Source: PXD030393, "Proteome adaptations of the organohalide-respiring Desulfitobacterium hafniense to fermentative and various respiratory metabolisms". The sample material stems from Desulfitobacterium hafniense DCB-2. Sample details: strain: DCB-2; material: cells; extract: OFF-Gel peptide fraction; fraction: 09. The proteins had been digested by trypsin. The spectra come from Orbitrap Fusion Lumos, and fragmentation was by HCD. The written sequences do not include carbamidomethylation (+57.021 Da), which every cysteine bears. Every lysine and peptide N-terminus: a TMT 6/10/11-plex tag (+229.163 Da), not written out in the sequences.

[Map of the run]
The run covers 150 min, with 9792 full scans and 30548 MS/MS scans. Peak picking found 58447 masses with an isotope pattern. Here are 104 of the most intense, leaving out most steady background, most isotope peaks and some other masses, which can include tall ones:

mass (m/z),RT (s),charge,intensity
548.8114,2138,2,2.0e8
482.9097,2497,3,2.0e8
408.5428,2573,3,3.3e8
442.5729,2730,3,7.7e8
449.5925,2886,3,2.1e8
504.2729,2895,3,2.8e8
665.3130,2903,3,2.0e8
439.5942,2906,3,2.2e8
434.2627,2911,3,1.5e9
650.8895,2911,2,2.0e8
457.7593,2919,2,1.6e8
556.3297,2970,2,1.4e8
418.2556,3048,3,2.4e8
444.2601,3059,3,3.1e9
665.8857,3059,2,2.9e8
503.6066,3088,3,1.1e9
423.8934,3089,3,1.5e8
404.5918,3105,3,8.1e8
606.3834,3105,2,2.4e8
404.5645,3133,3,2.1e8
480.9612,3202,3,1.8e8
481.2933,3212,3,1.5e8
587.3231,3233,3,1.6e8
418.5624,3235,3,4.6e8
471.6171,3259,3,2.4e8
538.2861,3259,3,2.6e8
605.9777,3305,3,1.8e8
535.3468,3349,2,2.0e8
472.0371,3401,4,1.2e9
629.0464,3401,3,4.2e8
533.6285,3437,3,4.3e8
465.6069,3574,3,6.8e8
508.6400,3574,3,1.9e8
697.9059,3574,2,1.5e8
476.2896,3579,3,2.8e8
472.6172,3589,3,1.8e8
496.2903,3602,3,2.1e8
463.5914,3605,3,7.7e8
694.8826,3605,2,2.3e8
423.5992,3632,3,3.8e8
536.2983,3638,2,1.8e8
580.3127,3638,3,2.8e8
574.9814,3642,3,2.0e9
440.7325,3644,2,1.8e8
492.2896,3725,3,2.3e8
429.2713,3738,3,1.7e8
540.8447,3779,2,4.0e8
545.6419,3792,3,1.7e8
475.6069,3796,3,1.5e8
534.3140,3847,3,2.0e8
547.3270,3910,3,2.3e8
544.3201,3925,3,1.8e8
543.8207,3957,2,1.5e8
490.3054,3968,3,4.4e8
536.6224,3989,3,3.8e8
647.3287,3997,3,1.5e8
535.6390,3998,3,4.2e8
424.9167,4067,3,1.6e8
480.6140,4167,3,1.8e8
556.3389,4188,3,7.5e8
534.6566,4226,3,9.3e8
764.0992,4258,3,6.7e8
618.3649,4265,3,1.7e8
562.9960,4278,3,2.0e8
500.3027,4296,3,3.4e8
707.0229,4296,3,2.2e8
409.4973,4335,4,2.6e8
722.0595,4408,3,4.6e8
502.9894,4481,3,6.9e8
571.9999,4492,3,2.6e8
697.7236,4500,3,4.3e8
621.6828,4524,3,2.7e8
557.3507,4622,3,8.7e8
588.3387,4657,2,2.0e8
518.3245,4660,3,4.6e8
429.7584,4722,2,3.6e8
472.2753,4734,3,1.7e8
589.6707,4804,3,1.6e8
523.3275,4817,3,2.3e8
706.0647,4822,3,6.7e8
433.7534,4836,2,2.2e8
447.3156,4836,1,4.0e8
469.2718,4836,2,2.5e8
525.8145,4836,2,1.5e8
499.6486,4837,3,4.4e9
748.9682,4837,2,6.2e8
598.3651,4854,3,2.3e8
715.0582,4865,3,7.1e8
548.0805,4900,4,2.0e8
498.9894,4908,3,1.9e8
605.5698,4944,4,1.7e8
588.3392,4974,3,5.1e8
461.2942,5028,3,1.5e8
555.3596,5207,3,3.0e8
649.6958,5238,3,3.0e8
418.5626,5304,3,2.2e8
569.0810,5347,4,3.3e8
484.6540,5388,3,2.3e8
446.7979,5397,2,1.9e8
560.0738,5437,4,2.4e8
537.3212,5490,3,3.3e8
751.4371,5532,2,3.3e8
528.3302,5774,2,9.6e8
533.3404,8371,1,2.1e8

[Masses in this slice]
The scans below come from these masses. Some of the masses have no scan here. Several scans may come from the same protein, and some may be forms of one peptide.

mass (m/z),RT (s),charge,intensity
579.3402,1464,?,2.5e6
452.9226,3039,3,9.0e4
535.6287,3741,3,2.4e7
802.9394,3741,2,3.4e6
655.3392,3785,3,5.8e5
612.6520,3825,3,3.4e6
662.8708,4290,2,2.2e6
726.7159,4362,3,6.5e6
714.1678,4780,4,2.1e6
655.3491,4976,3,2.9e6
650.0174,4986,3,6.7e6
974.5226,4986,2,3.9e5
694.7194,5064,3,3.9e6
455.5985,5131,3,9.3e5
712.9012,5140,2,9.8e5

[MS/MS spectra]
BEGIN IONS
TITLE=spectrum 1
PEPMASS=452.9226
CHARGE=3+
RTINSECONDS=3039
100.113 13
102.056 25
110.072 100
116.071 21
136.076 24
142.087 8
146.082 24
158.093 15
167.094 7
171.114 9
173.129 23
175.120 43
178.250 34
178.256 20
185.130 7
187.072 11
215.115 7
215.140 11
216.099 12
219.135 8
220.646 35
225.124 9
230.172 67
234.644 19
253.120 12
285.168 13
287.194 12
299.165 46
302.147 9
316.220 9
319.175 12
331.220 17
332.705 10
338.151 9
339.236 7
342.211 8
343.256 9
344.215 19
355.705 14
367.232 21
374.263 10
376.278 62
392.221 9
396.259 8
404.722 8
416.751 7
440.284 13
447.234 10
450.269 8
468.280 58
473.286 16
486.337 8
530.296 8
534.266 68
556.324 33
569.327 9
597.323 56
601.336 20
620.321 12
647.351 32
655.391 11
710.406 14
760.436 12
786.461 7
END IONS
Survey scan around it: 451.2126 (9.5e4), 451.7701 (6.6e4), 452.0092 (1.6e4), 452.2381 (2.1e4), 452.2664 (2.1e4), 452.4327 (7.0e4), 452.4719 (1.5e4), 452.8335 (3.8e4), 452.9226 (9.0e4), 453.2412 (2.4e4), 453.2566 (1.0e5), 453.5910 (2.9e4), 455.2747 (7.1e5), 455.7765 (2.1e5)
Top hit: THELISQSGR
Certainty: 99%
Protein: Flavin reductase domain protein FMN-binding (Dhaf_2394, B8FTI9)
Explained peaks: Imm-H (110.072) | y5 (534.266) | tag ion (230.172) | b2 (468.280) | b3 (597.323) | b3++ (299.165) | y1 (175.120) | y6 (647.351) | Imm-E (102.056) | b2++ (234.644) | b1 (331.220) | y1-NH3 (158.093) | b4 (710.406) | b4++ (355.705) | a2 (440.284) | y7 (760.436) | y3 (319.175) | SQ internal (216.099) | y4 (447.234) | y3-NH3 (302.147) | a3 (569.327) | b2-H2O (450.269) | y2-NH3 (215.115)

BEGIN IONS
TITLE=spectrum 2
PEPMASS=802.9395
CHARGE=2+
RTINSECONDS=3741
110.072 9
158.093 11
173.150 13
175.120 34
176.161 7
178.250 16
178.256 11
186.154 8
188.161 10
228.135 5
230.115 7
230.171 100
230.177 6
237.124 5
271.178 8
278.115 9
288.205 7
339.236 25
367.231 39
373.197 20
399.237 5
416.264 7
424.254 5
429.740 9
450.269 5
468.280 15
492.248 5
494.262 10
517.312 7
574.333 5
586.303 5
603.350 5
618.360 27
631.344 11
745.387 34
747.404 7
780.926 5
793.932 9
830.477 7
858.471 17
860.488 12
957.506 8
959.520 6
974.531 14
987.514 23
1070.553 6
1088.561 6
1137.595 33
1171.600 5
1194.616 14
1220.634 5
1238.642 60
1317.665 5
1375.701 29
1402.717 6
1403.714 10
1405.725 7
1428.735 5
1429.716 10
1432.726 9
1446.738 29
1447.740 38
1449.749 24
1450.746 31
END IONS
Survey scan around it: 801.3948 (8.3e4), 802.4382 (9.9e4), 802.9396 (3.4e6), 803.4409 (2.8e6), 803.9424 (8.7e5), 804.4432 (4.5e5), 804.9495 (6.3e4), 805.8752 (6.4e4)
Top hit: HTYNLETTQIR
Certainty: 99%
Protein: 2-hydroxyglutaryl-CoA dehydratase D-component (Dhaf_3912, B8FSD9)
Explained peaks: tag ion (230.171) | y10 (1238.642) | b1 (367.231) | y1 (175.120) | b4 (745.387) | y9 (1137.595) | y5 (618.360) | a1 (339.236) | b6 (987.514) | b5 (858.471) | b2 (468.280) | y8 (974.531) | y7 (860.488) | b3 (631.344) | y1-NH3 (158.093) | b6++ (494.262) | Imm-H (110.072) | precursor-H2O++ (793.932) | YN internal (278.115) | b5++ (429.740) | y2-NH3 (271.178) | y8-NH3 (957.506) | TQ internal (230.115) | y4 (517.312) | y2 (288.205) | a5 (830.477) | y3 (416.264) | y6 (747.404) | b7-H2O (1070.553) | a6 (959.520) | b7 (1088.561) | y10-H2O (1220.634) | b8-H2O (1171.600) | b9 (1317.665) | b8-H2O++ (586.303) | TYNL internal (492.248) | y3-NH3 (399.237) | b2-H2O (450.269) | a3 (603.350) | NL internal (228.135)

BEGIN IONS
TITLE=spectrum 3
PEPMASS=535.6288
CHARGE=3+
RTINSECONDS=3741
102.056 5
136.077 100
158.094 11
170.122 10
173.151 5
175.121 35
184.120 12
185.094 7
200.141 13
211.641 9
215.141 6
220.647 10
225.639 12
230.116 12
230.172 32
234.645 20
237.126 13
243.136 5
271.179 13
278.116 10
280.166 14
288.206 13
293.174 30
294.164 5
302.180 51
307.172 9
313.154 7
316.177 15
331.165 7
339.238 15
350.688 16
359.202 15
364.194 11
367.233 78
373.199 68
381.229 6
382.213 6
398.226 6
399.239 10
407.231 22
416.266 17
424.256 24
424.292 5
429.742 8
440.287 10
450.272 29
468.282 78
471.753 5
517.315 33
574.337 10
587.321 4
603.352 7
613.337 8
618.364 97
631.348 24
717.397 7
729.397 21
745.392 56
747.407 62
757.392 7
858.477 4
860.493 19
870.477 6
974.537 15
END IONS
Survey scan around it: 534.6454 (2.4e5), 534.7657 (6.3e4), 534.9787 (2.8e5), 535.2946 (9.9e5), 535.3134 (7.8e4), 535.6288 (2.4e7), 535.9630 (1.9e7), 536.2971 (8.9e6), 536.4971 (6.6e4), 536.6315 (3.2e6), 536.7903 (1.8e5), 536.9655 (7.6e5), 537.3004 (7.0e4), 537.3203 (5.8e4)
Same neutral mass as scan 2, in a different charge state and at about the same time. The peaks in common include that scan's y1, y2, y3, y4, y5, y6, y7 and y8.
Top hit: HTYNLETTQIR
Certainty: 99%
Protein: 2-hydroxyglutaryl-CoA dehydratase D-component (Dhaf_3912, B8FSD9)
Explained peaks: Imm-Y (136.077) | y5 (618.364) | b1 (367.233) | b2 (468.282) | b4++ (373.199) | y6 (747.407) | b4 (745.392) | y1 (175.121) | y4 (517.315) | tag ion (230.172) | b2-H2O (450.272) | b3 (631.348) | y6-H2O (729.397) | b2++ (234.645) | y7 (860.493) | y3 (416.266) | a1 (339.238) | b3++ (316.177) | y8 (974.537) | y2 (288.206) | y2-NH3 (271.179) | b2-H2O++ (225.639) | b1++ (184.120) | TQ internal (230.116) | b4-H2O++ (364.194) | y1-NH3 (158.094) | YN internal (278.116) | a2 (440.287) | y3-NH3 (399.239) | b3-H2O++ (307.172) | b5++ (429.742) | b3-H2O (613.337) | TTQ-H2O internal (313.154) | a3 (603.352) | a4 (717.397) | TTQ internal (331.165) | LE-CO internal (215.141) | LE internal (243.136) | Imm-E (102.056) | b5 (858.477)

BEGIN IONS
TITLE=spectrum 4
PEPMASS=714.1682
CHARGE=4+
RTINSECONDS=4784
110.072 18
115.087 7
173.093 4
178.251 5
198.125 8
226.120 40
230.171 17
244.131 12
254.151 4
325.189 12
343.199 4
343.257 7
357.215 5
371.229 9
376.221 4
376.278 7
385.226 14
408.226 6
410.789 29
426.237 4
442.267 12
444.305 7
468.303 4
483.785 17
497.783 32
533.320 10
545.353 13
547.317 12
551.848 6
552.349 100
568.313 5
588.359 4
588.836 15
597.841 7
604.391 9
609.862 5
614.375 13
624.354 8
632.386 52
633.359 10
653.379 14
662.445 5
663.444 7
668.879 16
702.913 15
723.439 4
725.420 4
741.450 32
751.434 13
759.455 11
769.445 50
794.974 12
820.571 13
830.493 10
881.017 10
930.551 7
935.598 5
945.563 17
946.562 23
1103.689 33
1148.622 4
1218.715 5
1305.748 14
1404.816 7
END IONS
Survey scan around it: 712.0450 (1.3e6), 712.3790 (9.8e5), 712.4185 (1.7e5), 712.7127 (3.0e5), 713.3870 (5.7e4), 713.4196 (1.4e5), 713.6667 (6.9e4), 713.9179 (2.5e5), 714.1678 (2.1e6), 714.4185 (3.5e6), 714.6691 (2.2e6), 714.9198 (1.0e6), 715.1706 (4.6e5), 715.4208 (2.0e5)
Top hit: LTTSHPQVTAALVSDPADSKK
Certainty: 75%
Close rivals: another sequence or form (prob. 25%)
Explained peaks: y6++ (552.349) | b4 (632.386) | b5 (769.445) | PQ internal (226.120) | y6 (1103.689) | b7++ (497.783) | a5 (741.450) | y3++ (410.789) | Imm-H (110.072) | tag ion (230.171) | b11++ (668.879) | b9-H2O++ (588.836) | y9++ (702.913) | y8 (1305.748) | y8++ (653.379) | b5++ (385.226) | b4-H2O (614.375) | y3 (820.571) | b3 (545.353) | b5-H2O (751.434) | y11++ (794.974) | b8++ (547.317) | TAA internal (244.131) | PQV internal (325.189) | y10++ (759.455) | y13++ (881.017) | y12++ (830.493) | b10++ (633.359) | a4 (604.391) | ALVS internal (371.229) | b10-H2O++ (624.354) | PQ-CO internal (198.125) | b2 (444.305) | b1 (343.257) | y1 (376.278) | y9 (1404.816) | b9++ (597.841) | y14++ (930.551) | TAAL internal (357.215) | PQVTAA internal (568.313) | y7 (1218.715) | y4 (935.598) | y7++ (609.862) | b5-H2O++ (376.221) | VTAA internal (343.199) | b12++ (725.420) | TA internal (173.093) | PQVT internal (426.237) | y4++ (468.303)

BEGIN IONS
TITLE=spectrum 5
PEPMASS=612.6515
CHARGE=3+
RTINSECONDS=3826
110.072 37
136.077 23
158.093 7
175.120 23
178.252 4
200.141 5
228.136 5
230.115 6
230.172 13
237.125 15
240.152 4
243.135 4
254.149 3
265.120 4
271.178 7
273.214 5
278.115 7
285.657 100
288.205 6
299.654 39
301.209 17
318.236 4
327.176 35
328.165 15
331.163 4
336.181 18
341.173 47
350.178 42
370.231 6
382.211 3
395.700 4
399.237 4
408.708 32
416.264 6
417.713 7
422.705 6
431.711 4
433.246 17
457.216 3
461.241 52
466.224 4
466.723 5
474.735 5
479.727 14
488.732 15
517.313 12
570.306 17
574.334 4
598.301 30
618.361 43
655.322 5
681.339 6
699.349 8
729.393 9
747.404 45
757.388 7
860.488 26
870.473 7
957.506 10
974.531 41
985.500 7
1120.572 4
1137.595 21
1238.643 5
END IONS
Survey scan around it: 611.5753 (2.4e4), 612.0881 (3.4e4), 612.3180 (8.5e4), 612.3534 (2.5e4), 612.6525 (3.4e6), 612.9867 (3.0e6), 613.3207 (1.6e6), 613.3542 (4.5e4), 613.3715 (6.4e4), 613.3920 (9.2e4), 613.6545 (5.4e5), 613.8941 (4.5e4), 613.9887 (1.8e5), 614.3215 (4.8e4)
Relative to scan 3, this peptide measures about 231.07 Da heavier. Shared peaks include scan 3's y1, y2, y3, y4, y5, y6, y7 and y8. Moved by the same mass, divided by the ion's charge: scan 3's b1 to 598.301 (b3 here), b1++ to 299.654 (b3++ here), b2 to 699.349 (b4 here), b2++ to 350.178 (b4++ here), b3++ to 431.711 (b5++ here).
Top hit: ACHTYNLETTQIR
Certainty: 99%
Protein: 2-hydroxyglutaryl-CoA dehydratase D-component (Dhaf_3912, B8FSD9)
Explained peaks: b2 (461.241) | b4-H2O++ (341.173) | y6 (747.404) | y5 (618.361) | b4++ (350.178) | y8 (974.531) | b3++ (299.654) | Imm-H (110.072) | b3 (598.301) | y7 (860.488) | Imm-Y (136.077) | y1 (175.120) | y9 (1137.595) | a3 (570.306) | b1 (301.209) | a2 (433.246) | b6++ (488.732) | TY-CO internal (237.125) | b6-H2O++ (479.727) | tag ion (230.172) | y4 (517.313) | y8-NH3 (957.506) | y6-H2O (729.393) | b4 (699.349) | y2-NH3 (271.178) | y1-NH3 (158.093) | YN internal (278.115) | b5-H2O++ (422.705) | b4-H2O (681.339) | TQ internal (230.115) | y3 (416.264) | y2 (288.205) | a1 (273.214) | NL-CO internal (200.141) | y10 (1238.643) | NL internal (228.136) | LE internal (243.135) | y9-NH3 (1120.572) | TY internal (265.120) | b5++ (431.711) | y3-NH3 (399.237) | TTQ internal (331.163)

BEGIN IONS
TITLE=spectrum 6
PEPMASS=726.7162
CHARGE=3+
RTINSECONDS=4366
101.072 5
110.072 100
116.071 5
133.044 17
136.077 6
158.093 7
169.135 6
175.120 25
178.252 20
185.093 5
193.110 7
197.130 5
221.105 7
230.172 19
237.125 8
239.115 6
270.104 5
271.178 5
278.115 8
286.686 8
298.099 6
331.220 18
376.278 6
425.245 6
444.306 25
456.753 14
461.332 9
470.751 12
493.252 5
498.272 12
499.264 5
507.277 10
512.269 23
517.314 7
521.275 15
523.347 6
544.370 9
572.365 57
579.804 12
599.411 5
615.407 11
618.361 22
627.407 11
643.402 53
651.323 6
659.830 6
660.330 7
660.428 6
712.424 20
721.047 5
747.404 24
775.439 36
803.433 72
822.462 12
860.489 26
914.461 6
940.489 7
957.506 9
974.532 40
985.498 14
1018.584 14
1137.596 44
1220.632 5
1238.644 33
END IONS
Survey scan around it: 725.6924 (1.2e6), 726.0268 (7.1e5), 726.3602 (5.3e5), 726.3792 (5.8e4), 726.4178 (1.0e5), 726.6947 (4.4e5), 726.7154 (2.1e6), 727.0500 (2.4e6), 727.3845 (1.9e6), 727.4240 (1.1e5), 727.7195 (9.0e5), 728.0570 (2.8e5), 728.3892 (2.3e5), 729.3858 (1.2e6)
Compared with scan 5, this peptide measures about 342.19 Da heavier. Recurring here: scan 5's y1, y4, y5, y6, y7, y8, y9 and y10. Shifted by that mass, divided by the ion's charge: scan 5's b1 to 643.402 (b4 here), b2 to 803.433 (b5 here), b3 to 940.489 (b6 here), b3++ to 470.751 (b6++ here), b4++ to 521.275 (b7++ here).
Top hit: TLQACHTYNLETTQIR
Certainty: 99%
Protein: 2-hydroxyglutaryl-CoA dehydratase D-component (Dhaf_3912, B8FSD9)
Explained peaks: Imm-H (110.072) | b5 (803.433) | b3 (572.365) | b4 (643.402) | y9 (1137.596) | y8 (974.532) | a5 (775.439) | y10 (1238.644) | y7 (860.489) | b2 (444.306) | y1 (175.120) | y6 (747.404) | b7-H2O++ (512.269) | y5 (618.361) | tag ion (230.172) | b1 (331.220) | Imm-C(cam) (133.044) | b7++ (521.275) | b6++ (470.751) | a4 (615.407) | y8-NH3 (957.506) | a3 (544.370) | YN internal (278.115) | y1-NH3 (158.093) | y4 (517.314) | HT-H2O internal (221.105) | b6 (940.489) | b9++ isotope (660.330) | b9++ (659.830) | HT internal (239.115) | CH internal (298.099) | Imm-Y (136.077) | precursor-NH3+++ (721.047) | y2-NH3 (271.178) | y10-H2O (1220.632) | Imm-Q (101.072) | CH-CO internal (270.104)

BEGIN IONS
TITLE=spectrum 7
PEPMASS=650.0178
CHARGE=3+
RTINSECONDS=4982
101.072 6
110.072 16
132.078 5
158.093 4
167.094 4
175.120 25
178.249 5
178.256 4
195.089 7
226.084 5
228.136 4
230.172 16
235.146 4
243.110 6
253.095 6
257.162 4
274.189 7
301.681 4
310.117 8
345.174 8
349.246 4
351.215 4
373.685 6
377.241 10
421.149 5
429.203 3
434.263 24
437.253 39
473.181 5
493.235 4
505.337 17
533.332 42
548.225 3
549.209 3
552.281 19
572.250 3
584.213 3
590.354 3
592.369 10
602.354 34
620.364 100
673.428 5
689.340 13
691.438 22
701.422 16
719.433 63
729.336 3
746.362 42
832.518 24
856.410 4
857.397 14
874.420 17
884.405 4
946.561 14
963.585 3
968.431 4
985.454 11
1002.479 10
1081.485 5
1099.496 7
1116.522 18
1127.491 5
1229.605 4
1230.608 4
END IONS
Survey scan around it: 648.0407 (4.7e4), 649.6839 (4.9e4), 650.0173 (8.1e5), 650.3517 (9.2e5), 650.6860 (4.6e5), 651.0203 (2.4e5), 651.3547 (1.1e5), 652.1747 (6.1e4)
Top hit: FGVSVLNQQGHDYVR
Certainty: 99%
Protein: Flavin reductase domain protein FMN-binding (Dhaf_2394, B8FTI9)
Explained peaks: b4 (620.364) | b5 (719.433) | y6 (746.362) | b3 (533.332) | y3 (437.253) | b4-H2O (602.354) | y1 (175.120) | b6 (832.518) | b2 (434.263) | a5 (691.438) | y4 (552.281) | y9 (1116.522) | a3 (505.337) | y7 (874.420) | Imm-H (110.072) | b5-H2O (701.422) | tag ion (230.172) | b7 (946.561) | y7-NH3 (857.397) | y5 (689.340) | y8-NH3 (985.454) | y8 (1002.479) | b1 (377.241) | a4 (592.369) | GHD internal (310.117) | y5++ (345.174) | GH internal (195.089) | y9-NH3 (1099.496) | y2 (274.189) | HD internal (253.095) | y6++ (373.685) | Imm-Q (101.072) | NQ internal (243.110) | GHDY internal (473.181) | y7-H2O (856.410) | LN internal (228.136) | GH-CO internal (167.094) | y2-NH3 (257.162) | y10 isotope (1230.608) | y10 (1229.605) | y1-NH3 (158.093) | a1 (349.246) | y8-NH3++ (493.235) | y6-NH3 (729.336) | y7-NH3++ (429.203)

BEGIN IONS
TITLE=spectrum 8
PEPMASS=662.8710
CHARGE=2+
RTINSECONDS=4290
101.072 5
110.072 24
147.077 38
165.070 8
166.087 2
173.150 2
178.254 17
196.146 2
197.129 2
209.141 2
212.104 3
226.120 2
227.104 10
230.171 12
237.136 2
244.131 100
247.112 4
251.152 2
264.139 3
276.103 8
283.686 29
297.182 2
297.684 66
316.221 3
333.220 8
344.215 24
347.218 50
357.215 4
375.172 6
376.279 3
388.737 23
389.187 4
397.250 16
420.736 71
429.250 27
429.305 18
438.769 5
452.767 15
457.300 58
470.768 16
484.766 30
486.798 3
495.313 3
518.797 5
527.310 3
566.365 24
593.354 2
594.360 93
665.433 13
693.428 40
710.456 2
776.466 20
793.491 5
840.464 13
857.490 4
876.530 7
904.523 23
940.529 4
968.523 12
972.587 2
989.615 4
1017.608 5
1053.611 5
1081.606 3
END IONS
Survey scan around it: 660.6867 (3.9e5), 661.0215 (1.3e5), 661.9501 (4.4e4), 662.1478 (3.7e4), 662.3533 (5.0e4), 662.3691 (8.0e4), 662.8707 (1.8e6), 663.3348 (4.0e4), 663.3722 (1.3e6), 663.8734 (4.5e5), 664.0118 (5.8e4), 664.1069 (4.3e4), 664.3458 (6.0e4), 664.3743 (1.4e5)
Top hit: NLHVM(ox)QLPQ
Certainty: 99%
Protein: 2-hydroxyglutaryl-CoA dehydratase D-component (Dhaf_3912, B8FSD9)
Explained peaks: y2 (244.131) | b3 (594.360) | b5++ (420.736) | b2 (457.300) | b4++ (347.218) | b4 (693.428) | y1 (147.077) | b6++ (484.766) | a3 (566.365) | Imm-H (110.072) | b1 (344.215) | b6-CH4SO (904.523) | b5-CH4SO (776.466) | a2 (429.305) | b5 (840.464) | a4 (665.433) | b6 (968.523) | tag ion (230.171) | y2-NH3 (227.104) | M(ox)Q internal (276.103) | VM(ox)Q internal (375.172) | b7-CH4SO (1017.608) | Imm-Q (101.072) | a7 (1053.611) | VM(ox) internal (247.112) | a6 (940.529) | M(ox)QL internal (389.187) | y3 (357.215) | a1 (316.221) | b7 (1081.606) | LH internal (251.152) | HV internal (237.136) | y2-H2O (226.120) | HV-CO internal (209.141)

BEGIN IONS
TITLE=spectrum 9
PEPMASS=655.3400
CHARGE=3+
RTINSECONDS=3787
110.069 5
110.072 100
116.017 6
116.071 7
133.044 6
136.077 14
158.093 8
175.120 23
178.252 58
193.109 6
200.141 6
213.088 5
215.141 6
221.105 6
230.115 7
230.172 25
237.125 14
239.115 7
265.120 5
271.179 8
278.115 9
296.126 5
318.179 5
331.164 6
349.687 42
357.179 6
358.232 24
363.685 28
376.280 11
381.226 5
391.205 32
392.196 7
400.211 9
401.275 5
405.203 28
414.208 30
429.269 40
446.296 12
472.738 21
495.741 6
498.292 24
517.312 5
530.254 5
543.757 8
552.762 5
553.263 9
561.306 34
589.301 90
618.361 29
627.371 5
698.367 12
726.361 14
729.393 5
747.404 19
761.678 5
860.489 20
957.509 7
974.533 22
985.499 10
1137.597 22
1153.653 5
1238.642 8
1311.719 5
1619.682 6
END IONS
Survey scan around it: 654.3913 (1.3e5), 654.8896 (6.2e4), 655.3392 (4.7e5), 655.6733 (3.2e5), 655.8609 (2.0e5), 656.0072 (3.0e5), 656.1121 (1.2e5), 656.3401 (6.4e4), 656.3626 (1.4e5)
Relative to scan 5, the neutral mass is about 128.07 Da heavier. The peaks in common include scan 5's y1, y4, y5, y6, y7, y8, y9 and y10. Moved by the same mass, divided by the ion's charge: that scan's b1 to 429.269 (b2 here), b2 to 589.301 (b3 here), b3 to 726.361 (b4 here), b3++ to 363.685 (b4++ here), b4++ to 414.208 (b5++ here).
Top hit: QACHTYNLETTQIR
Certainty: 99%
Protein: 2-hydroxyglutaryl-CoA dehydratase D-component (Dhaf_3912, B8FSD9)
Explained peaks: Imm-H (110.072) | b3 (589.301) | b2 (429.269) | a3 (561.306) | b5++ (414.208) | y5 (618.361) | b5-H2O++ (405.203) | b4++ (363.685) | tag ion (230.172) | b1 (358.232) | y1 (175.120) | y8 (974.533) | y9 (1137.597) | y7 (860.489) | y6 (747.404) | Imm-Y (136.077) | b4 (726.361) | TY-CO internal (237.125) | a4 (698.367) | YN internal (278.115) | y1-NH3 (158.093) | b7-H2O++ (543.757) | y10 (1238.642) | y2-NH3 (271.179) | y8-NH3 (957.509) | HT internal (239.115) | TQ internal (230.115) | TTQ internal (331.164) | NLE internal (357.179) | HT-H2O internal (221.105) | b6++ (495.741) | Imm-C(cam) (133.044) | TY internal (265.120) | a2 (401.275) | y4 (517.312) | b7++ (552.762) | y6-H2O (729.393)

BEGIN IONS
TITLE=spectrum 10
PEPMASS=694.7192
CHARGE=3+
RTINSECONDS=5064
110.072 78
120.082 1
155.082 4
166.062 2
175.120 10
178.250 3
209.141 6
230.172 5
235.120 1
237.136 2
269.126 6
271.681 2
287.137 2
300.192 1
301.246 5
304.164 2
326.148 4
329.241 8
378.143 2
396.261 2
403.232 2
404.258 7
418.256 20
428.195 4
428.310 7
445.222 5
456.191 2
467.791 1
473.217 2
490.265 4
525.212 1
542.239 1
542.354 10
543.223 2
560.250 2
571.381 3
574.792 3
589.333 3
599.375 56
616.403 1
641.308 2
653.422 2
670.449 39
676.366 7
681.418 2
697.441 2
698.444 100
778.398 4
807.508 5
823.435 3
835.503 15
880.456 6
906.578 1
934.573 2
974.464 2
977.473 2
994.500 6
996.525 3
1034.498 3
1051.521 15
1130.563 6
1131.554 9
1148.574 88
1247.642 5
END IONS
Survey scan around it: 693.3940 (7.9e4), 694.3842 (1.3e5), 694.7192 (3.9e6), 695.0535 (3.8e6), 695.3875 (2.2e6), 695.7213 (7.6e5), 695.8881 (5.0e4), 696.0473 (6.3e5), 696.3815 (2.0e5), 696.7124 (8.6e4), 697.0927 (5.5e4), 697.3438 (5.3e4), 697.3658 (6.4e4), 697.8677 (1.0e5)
Top hit: VVNGVHVPGNGFSVSVER
Certainty: 99%
Protein: Propeptide PepSY amd peptidase M4 (Dhaf_1316, B8G254)
Explained peaks: b5 (698.444) | y11 (1148.574) | Imm-H (110.072) | b4 (599.375) | a5 (670.449) | b6++ (418.256) | b6 (835.503) | y10 (1051.521) | y1 (175.120) | b3 (542.354) | y11-NH3 (1131.554) | b1 (329.241) | y6 (676.366) | b2 (428.310) | y8 (880.456) | y11-H2O (1130.563) | VH-CO internal (209.141) | PGN internal (269.126) | y9 (994.500) | tag ion (230.172) | a1 (301.246) | y12 (1247.642) | a6 (807.508) | y4 (490.265) | PGNG internal (326.148) | PG internal (155.082) | y7 (823.435) | a4 (571.381) | y5 (589.333) | y10-NH3 (1034.498) | y11++ (574.792) | b7 (934.573) | VH internal (237.136) | y9-NH3 (977.473) | b5-NH3 (681.418) | y3 (403.232) | PGNGFS internal (560.250) | PGNGF internal (473.217) | y2-NH3 (287.137) | y2 (304.164) | b7++ (467.791) | a7 (906.578) | Imm-F (120.082)

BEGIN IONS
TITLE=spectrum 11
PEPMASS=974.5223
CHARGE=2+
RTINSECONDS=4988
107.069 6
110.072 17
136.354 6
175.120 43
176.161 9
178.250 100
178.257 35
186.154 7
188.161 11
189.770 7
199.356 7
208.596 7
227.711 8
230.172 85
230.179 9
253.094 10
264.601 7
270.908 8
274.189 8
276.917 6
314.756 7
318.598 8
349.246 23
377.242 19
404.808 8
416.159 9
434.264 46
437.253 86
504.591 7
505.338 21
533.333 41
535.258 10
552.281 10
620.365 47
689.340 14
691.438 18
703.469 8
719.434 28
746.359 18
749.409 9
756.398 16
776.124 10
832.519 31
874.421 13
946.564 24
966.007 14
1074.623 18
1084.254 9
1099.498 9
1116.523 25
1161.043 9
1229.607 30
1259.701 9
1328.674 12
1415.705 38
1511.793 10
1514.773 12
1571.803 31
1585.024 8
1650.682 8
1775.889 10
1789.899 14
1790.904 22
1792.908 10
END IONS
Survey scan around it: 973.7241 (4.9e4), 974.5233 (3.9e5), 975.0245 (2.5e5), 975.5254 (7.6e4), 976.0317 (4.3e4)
Same neutral mass as scan 7, at another charge and at about the same time. Shared peaks include scan 7's y2, y3, y4, y5, y6, y7, y9 and y10.
Top hit: FGVSVLNQQGHDYVR
Certainty: 99%
Protein: Flavin reductase domain protein FMN-binding (Dhaf_2394, B8FTI9)
Explained peaks: y3 (437.253) | tag ion (230.172) | b4 (620.365) | b2 (434.264) | y1 (175.120) | b3 (533.333) | y12 (1415.705) | b6 (832.519) | y14 (1571.803) | y10 (1229.607) | b5 (719.434) | y9 (1116.523) | b7 (946.564) | a1 (349.246) | a3 (505.338) | b1 (377.242) | a5 (691.438) | b8 (1074.623) | y6 (746.359) | Imm-H (110.072) | b12++ (756.398) | precursor-NH3++ (966.007) | y5 (689.340) | y7 (874.421) | y11 (1328.674) | y13 (1514.773) | y4-NH3 (535.258) | b12 (1511.793) | y4 (552.281) | HD internal (253.094) | b10 (1259.701) | HDY internal (416.159) | y9-NH3 (1099.498) | y2 (274.189)

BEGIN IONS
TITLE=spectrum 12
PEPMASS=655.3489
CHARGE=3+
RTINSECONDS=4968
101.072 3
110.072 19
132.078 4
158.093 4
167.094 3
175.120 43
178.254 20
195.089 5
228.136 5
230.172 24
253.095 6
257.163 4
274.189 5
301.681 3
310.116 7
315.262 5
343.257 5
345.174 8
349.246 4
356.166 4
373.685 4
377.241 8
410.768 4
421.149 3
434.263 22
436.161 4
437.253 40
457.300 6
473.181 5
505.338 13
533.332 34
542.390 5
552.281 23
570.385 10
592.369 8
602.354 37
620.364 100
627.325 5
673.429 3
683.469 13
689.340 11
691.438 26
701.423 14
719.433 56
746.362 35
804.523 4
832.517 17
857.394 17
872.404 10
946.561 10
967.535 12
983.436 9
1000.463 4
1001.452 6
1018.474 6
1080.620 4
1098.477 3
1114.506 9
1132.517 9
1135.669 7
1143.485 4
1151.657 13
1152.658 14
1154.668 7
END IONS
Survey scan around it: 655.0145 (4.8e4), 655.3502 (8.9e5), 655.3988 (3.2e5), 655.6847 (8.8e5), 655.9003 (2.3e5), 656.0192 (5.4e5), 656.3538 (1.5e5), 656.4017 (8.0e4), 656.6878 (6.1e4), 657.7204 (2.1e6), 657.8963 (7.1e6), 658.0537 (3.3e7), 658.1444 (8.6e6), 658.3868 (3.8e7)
Top hit: no peptide assigned

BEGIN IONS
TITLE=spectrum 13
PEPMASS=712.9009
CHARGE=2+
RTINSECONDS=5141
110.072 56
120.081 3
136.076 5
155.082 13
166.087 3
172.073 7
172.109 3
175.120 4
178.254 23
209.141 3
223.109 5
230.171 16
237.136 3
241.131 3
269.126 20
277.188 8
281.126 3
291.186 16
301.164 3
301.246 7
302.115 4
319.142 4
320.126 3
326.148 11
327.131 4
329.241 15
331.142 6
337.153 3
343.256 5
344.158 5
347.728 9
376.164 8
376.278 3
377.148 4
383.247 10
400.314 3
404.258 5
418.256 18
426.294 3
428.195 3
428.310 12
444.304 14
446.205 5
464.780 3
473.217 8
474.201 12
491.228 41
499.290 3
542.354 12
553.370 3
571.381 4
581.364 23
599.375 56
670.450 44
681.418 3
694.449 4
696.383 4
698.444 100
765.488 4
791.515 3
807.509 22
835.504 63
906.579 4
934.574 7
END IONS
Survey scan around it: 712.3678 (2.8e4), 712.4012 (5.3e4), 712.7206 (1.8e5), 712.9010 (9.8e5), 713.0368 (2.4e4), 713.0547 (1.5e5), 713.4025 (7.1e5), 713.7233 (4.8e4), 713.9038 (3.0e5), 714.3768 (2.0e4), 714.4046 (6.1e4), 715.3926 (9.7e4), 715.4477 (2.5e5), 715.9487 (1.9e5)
Relative to scan 10, the neutral mass is about 657.35 Da lighter. The peaks in common include that scan's b1, b2, b3, b4, b5, b6, b6++ and b7. Moved by the same mass: that scan's y7 to 166.087 (y1 here), y8 to 223.109 (y2 here), y9 to 337.153 (y3 here), y11 to 491.228 (y5 here).
Top hit: VVNGVHVPGNGF
Certainty: 99%
Protein: Propeptide PepSY amd peptidase M4 (Dhaf_1316, B8G254)
Explained peaks: b5 (698.444) | b6 (835.504) | b4 (599.375) | Imm-H (110.072) | a5 (670.450) | y5 (491.228) | b4-H2O (581.364) | a6 (807.509) | PGN internal (269.126) | b6++ (418.256) | tag ion (230.171) | b1 (329.241) | PG internal (155.082) | b3 (542.354) | b2 (428.310) | y5-NH3 (474.201) | PGNG internal (326.148) | y4-H2O (376.164) | NG internal (172.073) | b7 (934.574) | a1 (301.246) | y2 (223.109) | y3-H2O (319.142) | a4 (571.381) | a7 (906.579) | y4-NH3 (377.148) | Imm-F (120.081) | y3 (337.153) | y3-NH3 (320.126) | b5-NH3 (681.418) | VH internal (237.136) | a2 (400.314) | VH-CO internal (209.141) | y1 (166.087)

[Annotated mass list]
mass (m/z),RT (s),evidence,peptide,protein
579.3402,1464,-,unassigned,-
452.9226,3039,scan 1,THELISQSGR,Flavin reductase domain protein FMN-binding (B8FTI9)
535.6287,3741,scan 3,HTYNLETTQIR,2-hydroxyglutaryl-CoA dehydratase D-component (B8FSD9)
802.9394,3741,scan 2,HTYNLETTQIR,2-hydroxyglutaryl-CoA dehydratase D-component (B8FSD9)
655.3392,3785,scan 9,QACHTYNLETTQIR,2-hydroxyglutaryl-CoA dehydratase D-component (B8FSD9)
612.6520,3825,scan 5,ACHTYNLETTQIR,2-hydroxyglutaryl-CoA dehydratase D-component (B8FSD9)
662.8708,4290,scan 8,NLHVM(ox)QLPQ,2-hydroxyglutaryl-CoA dehydratase D-component (B8FSD9)
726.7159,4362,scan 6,TLQACHTYNLETTQIR,2-hydroxyglutaryl-CoA dehydratase D-component (B8FSD9)
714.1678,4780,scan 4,LTTSHPQVTAALVSDPADSKK (uncertain),-
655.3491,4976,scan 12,unassigned,-
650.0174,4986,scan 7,FGVSVLNQQGHDYVR,Flavin reductase domain protein FMN-binding (B8FTI9)
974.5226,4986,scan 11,FGVSVLNQQGHDYVR,Flavin reductase domain protein FMN-binding (B8FTI9)
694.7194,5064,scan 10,VVNGVHVPGNGFSVSVER,Propeptide PepSY amd peptidase M4 (B8G254)
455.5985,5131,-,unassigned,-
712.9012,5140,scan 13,VVNGVHVPGNGF,Propeptide PepSY amd peptidase M4 (B8G254)

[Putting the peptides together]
- Scans 1, 7 and 11: 2 peptides of Flavin reductase domain protein FMN-binding (Dhaf_2394, B8FTI9). These scans cover residues 115-139 of its 216 residues.
- Scans 2, 3, 5, 6, 8 and 9: 5 peptides of 2-hydroxyglutaryl-CoA dehydratase D-component (Dhaf_3912, B8FSD9). These scans cover residues 122-130 and 332-347 of its 384 residues.
- Scans 10 and 13: 2 peptides of Propeptide PepSY amd peptidase M4 (Dhaf_1316, B8G254). These scans cover residues 465-482 of its 742 residues.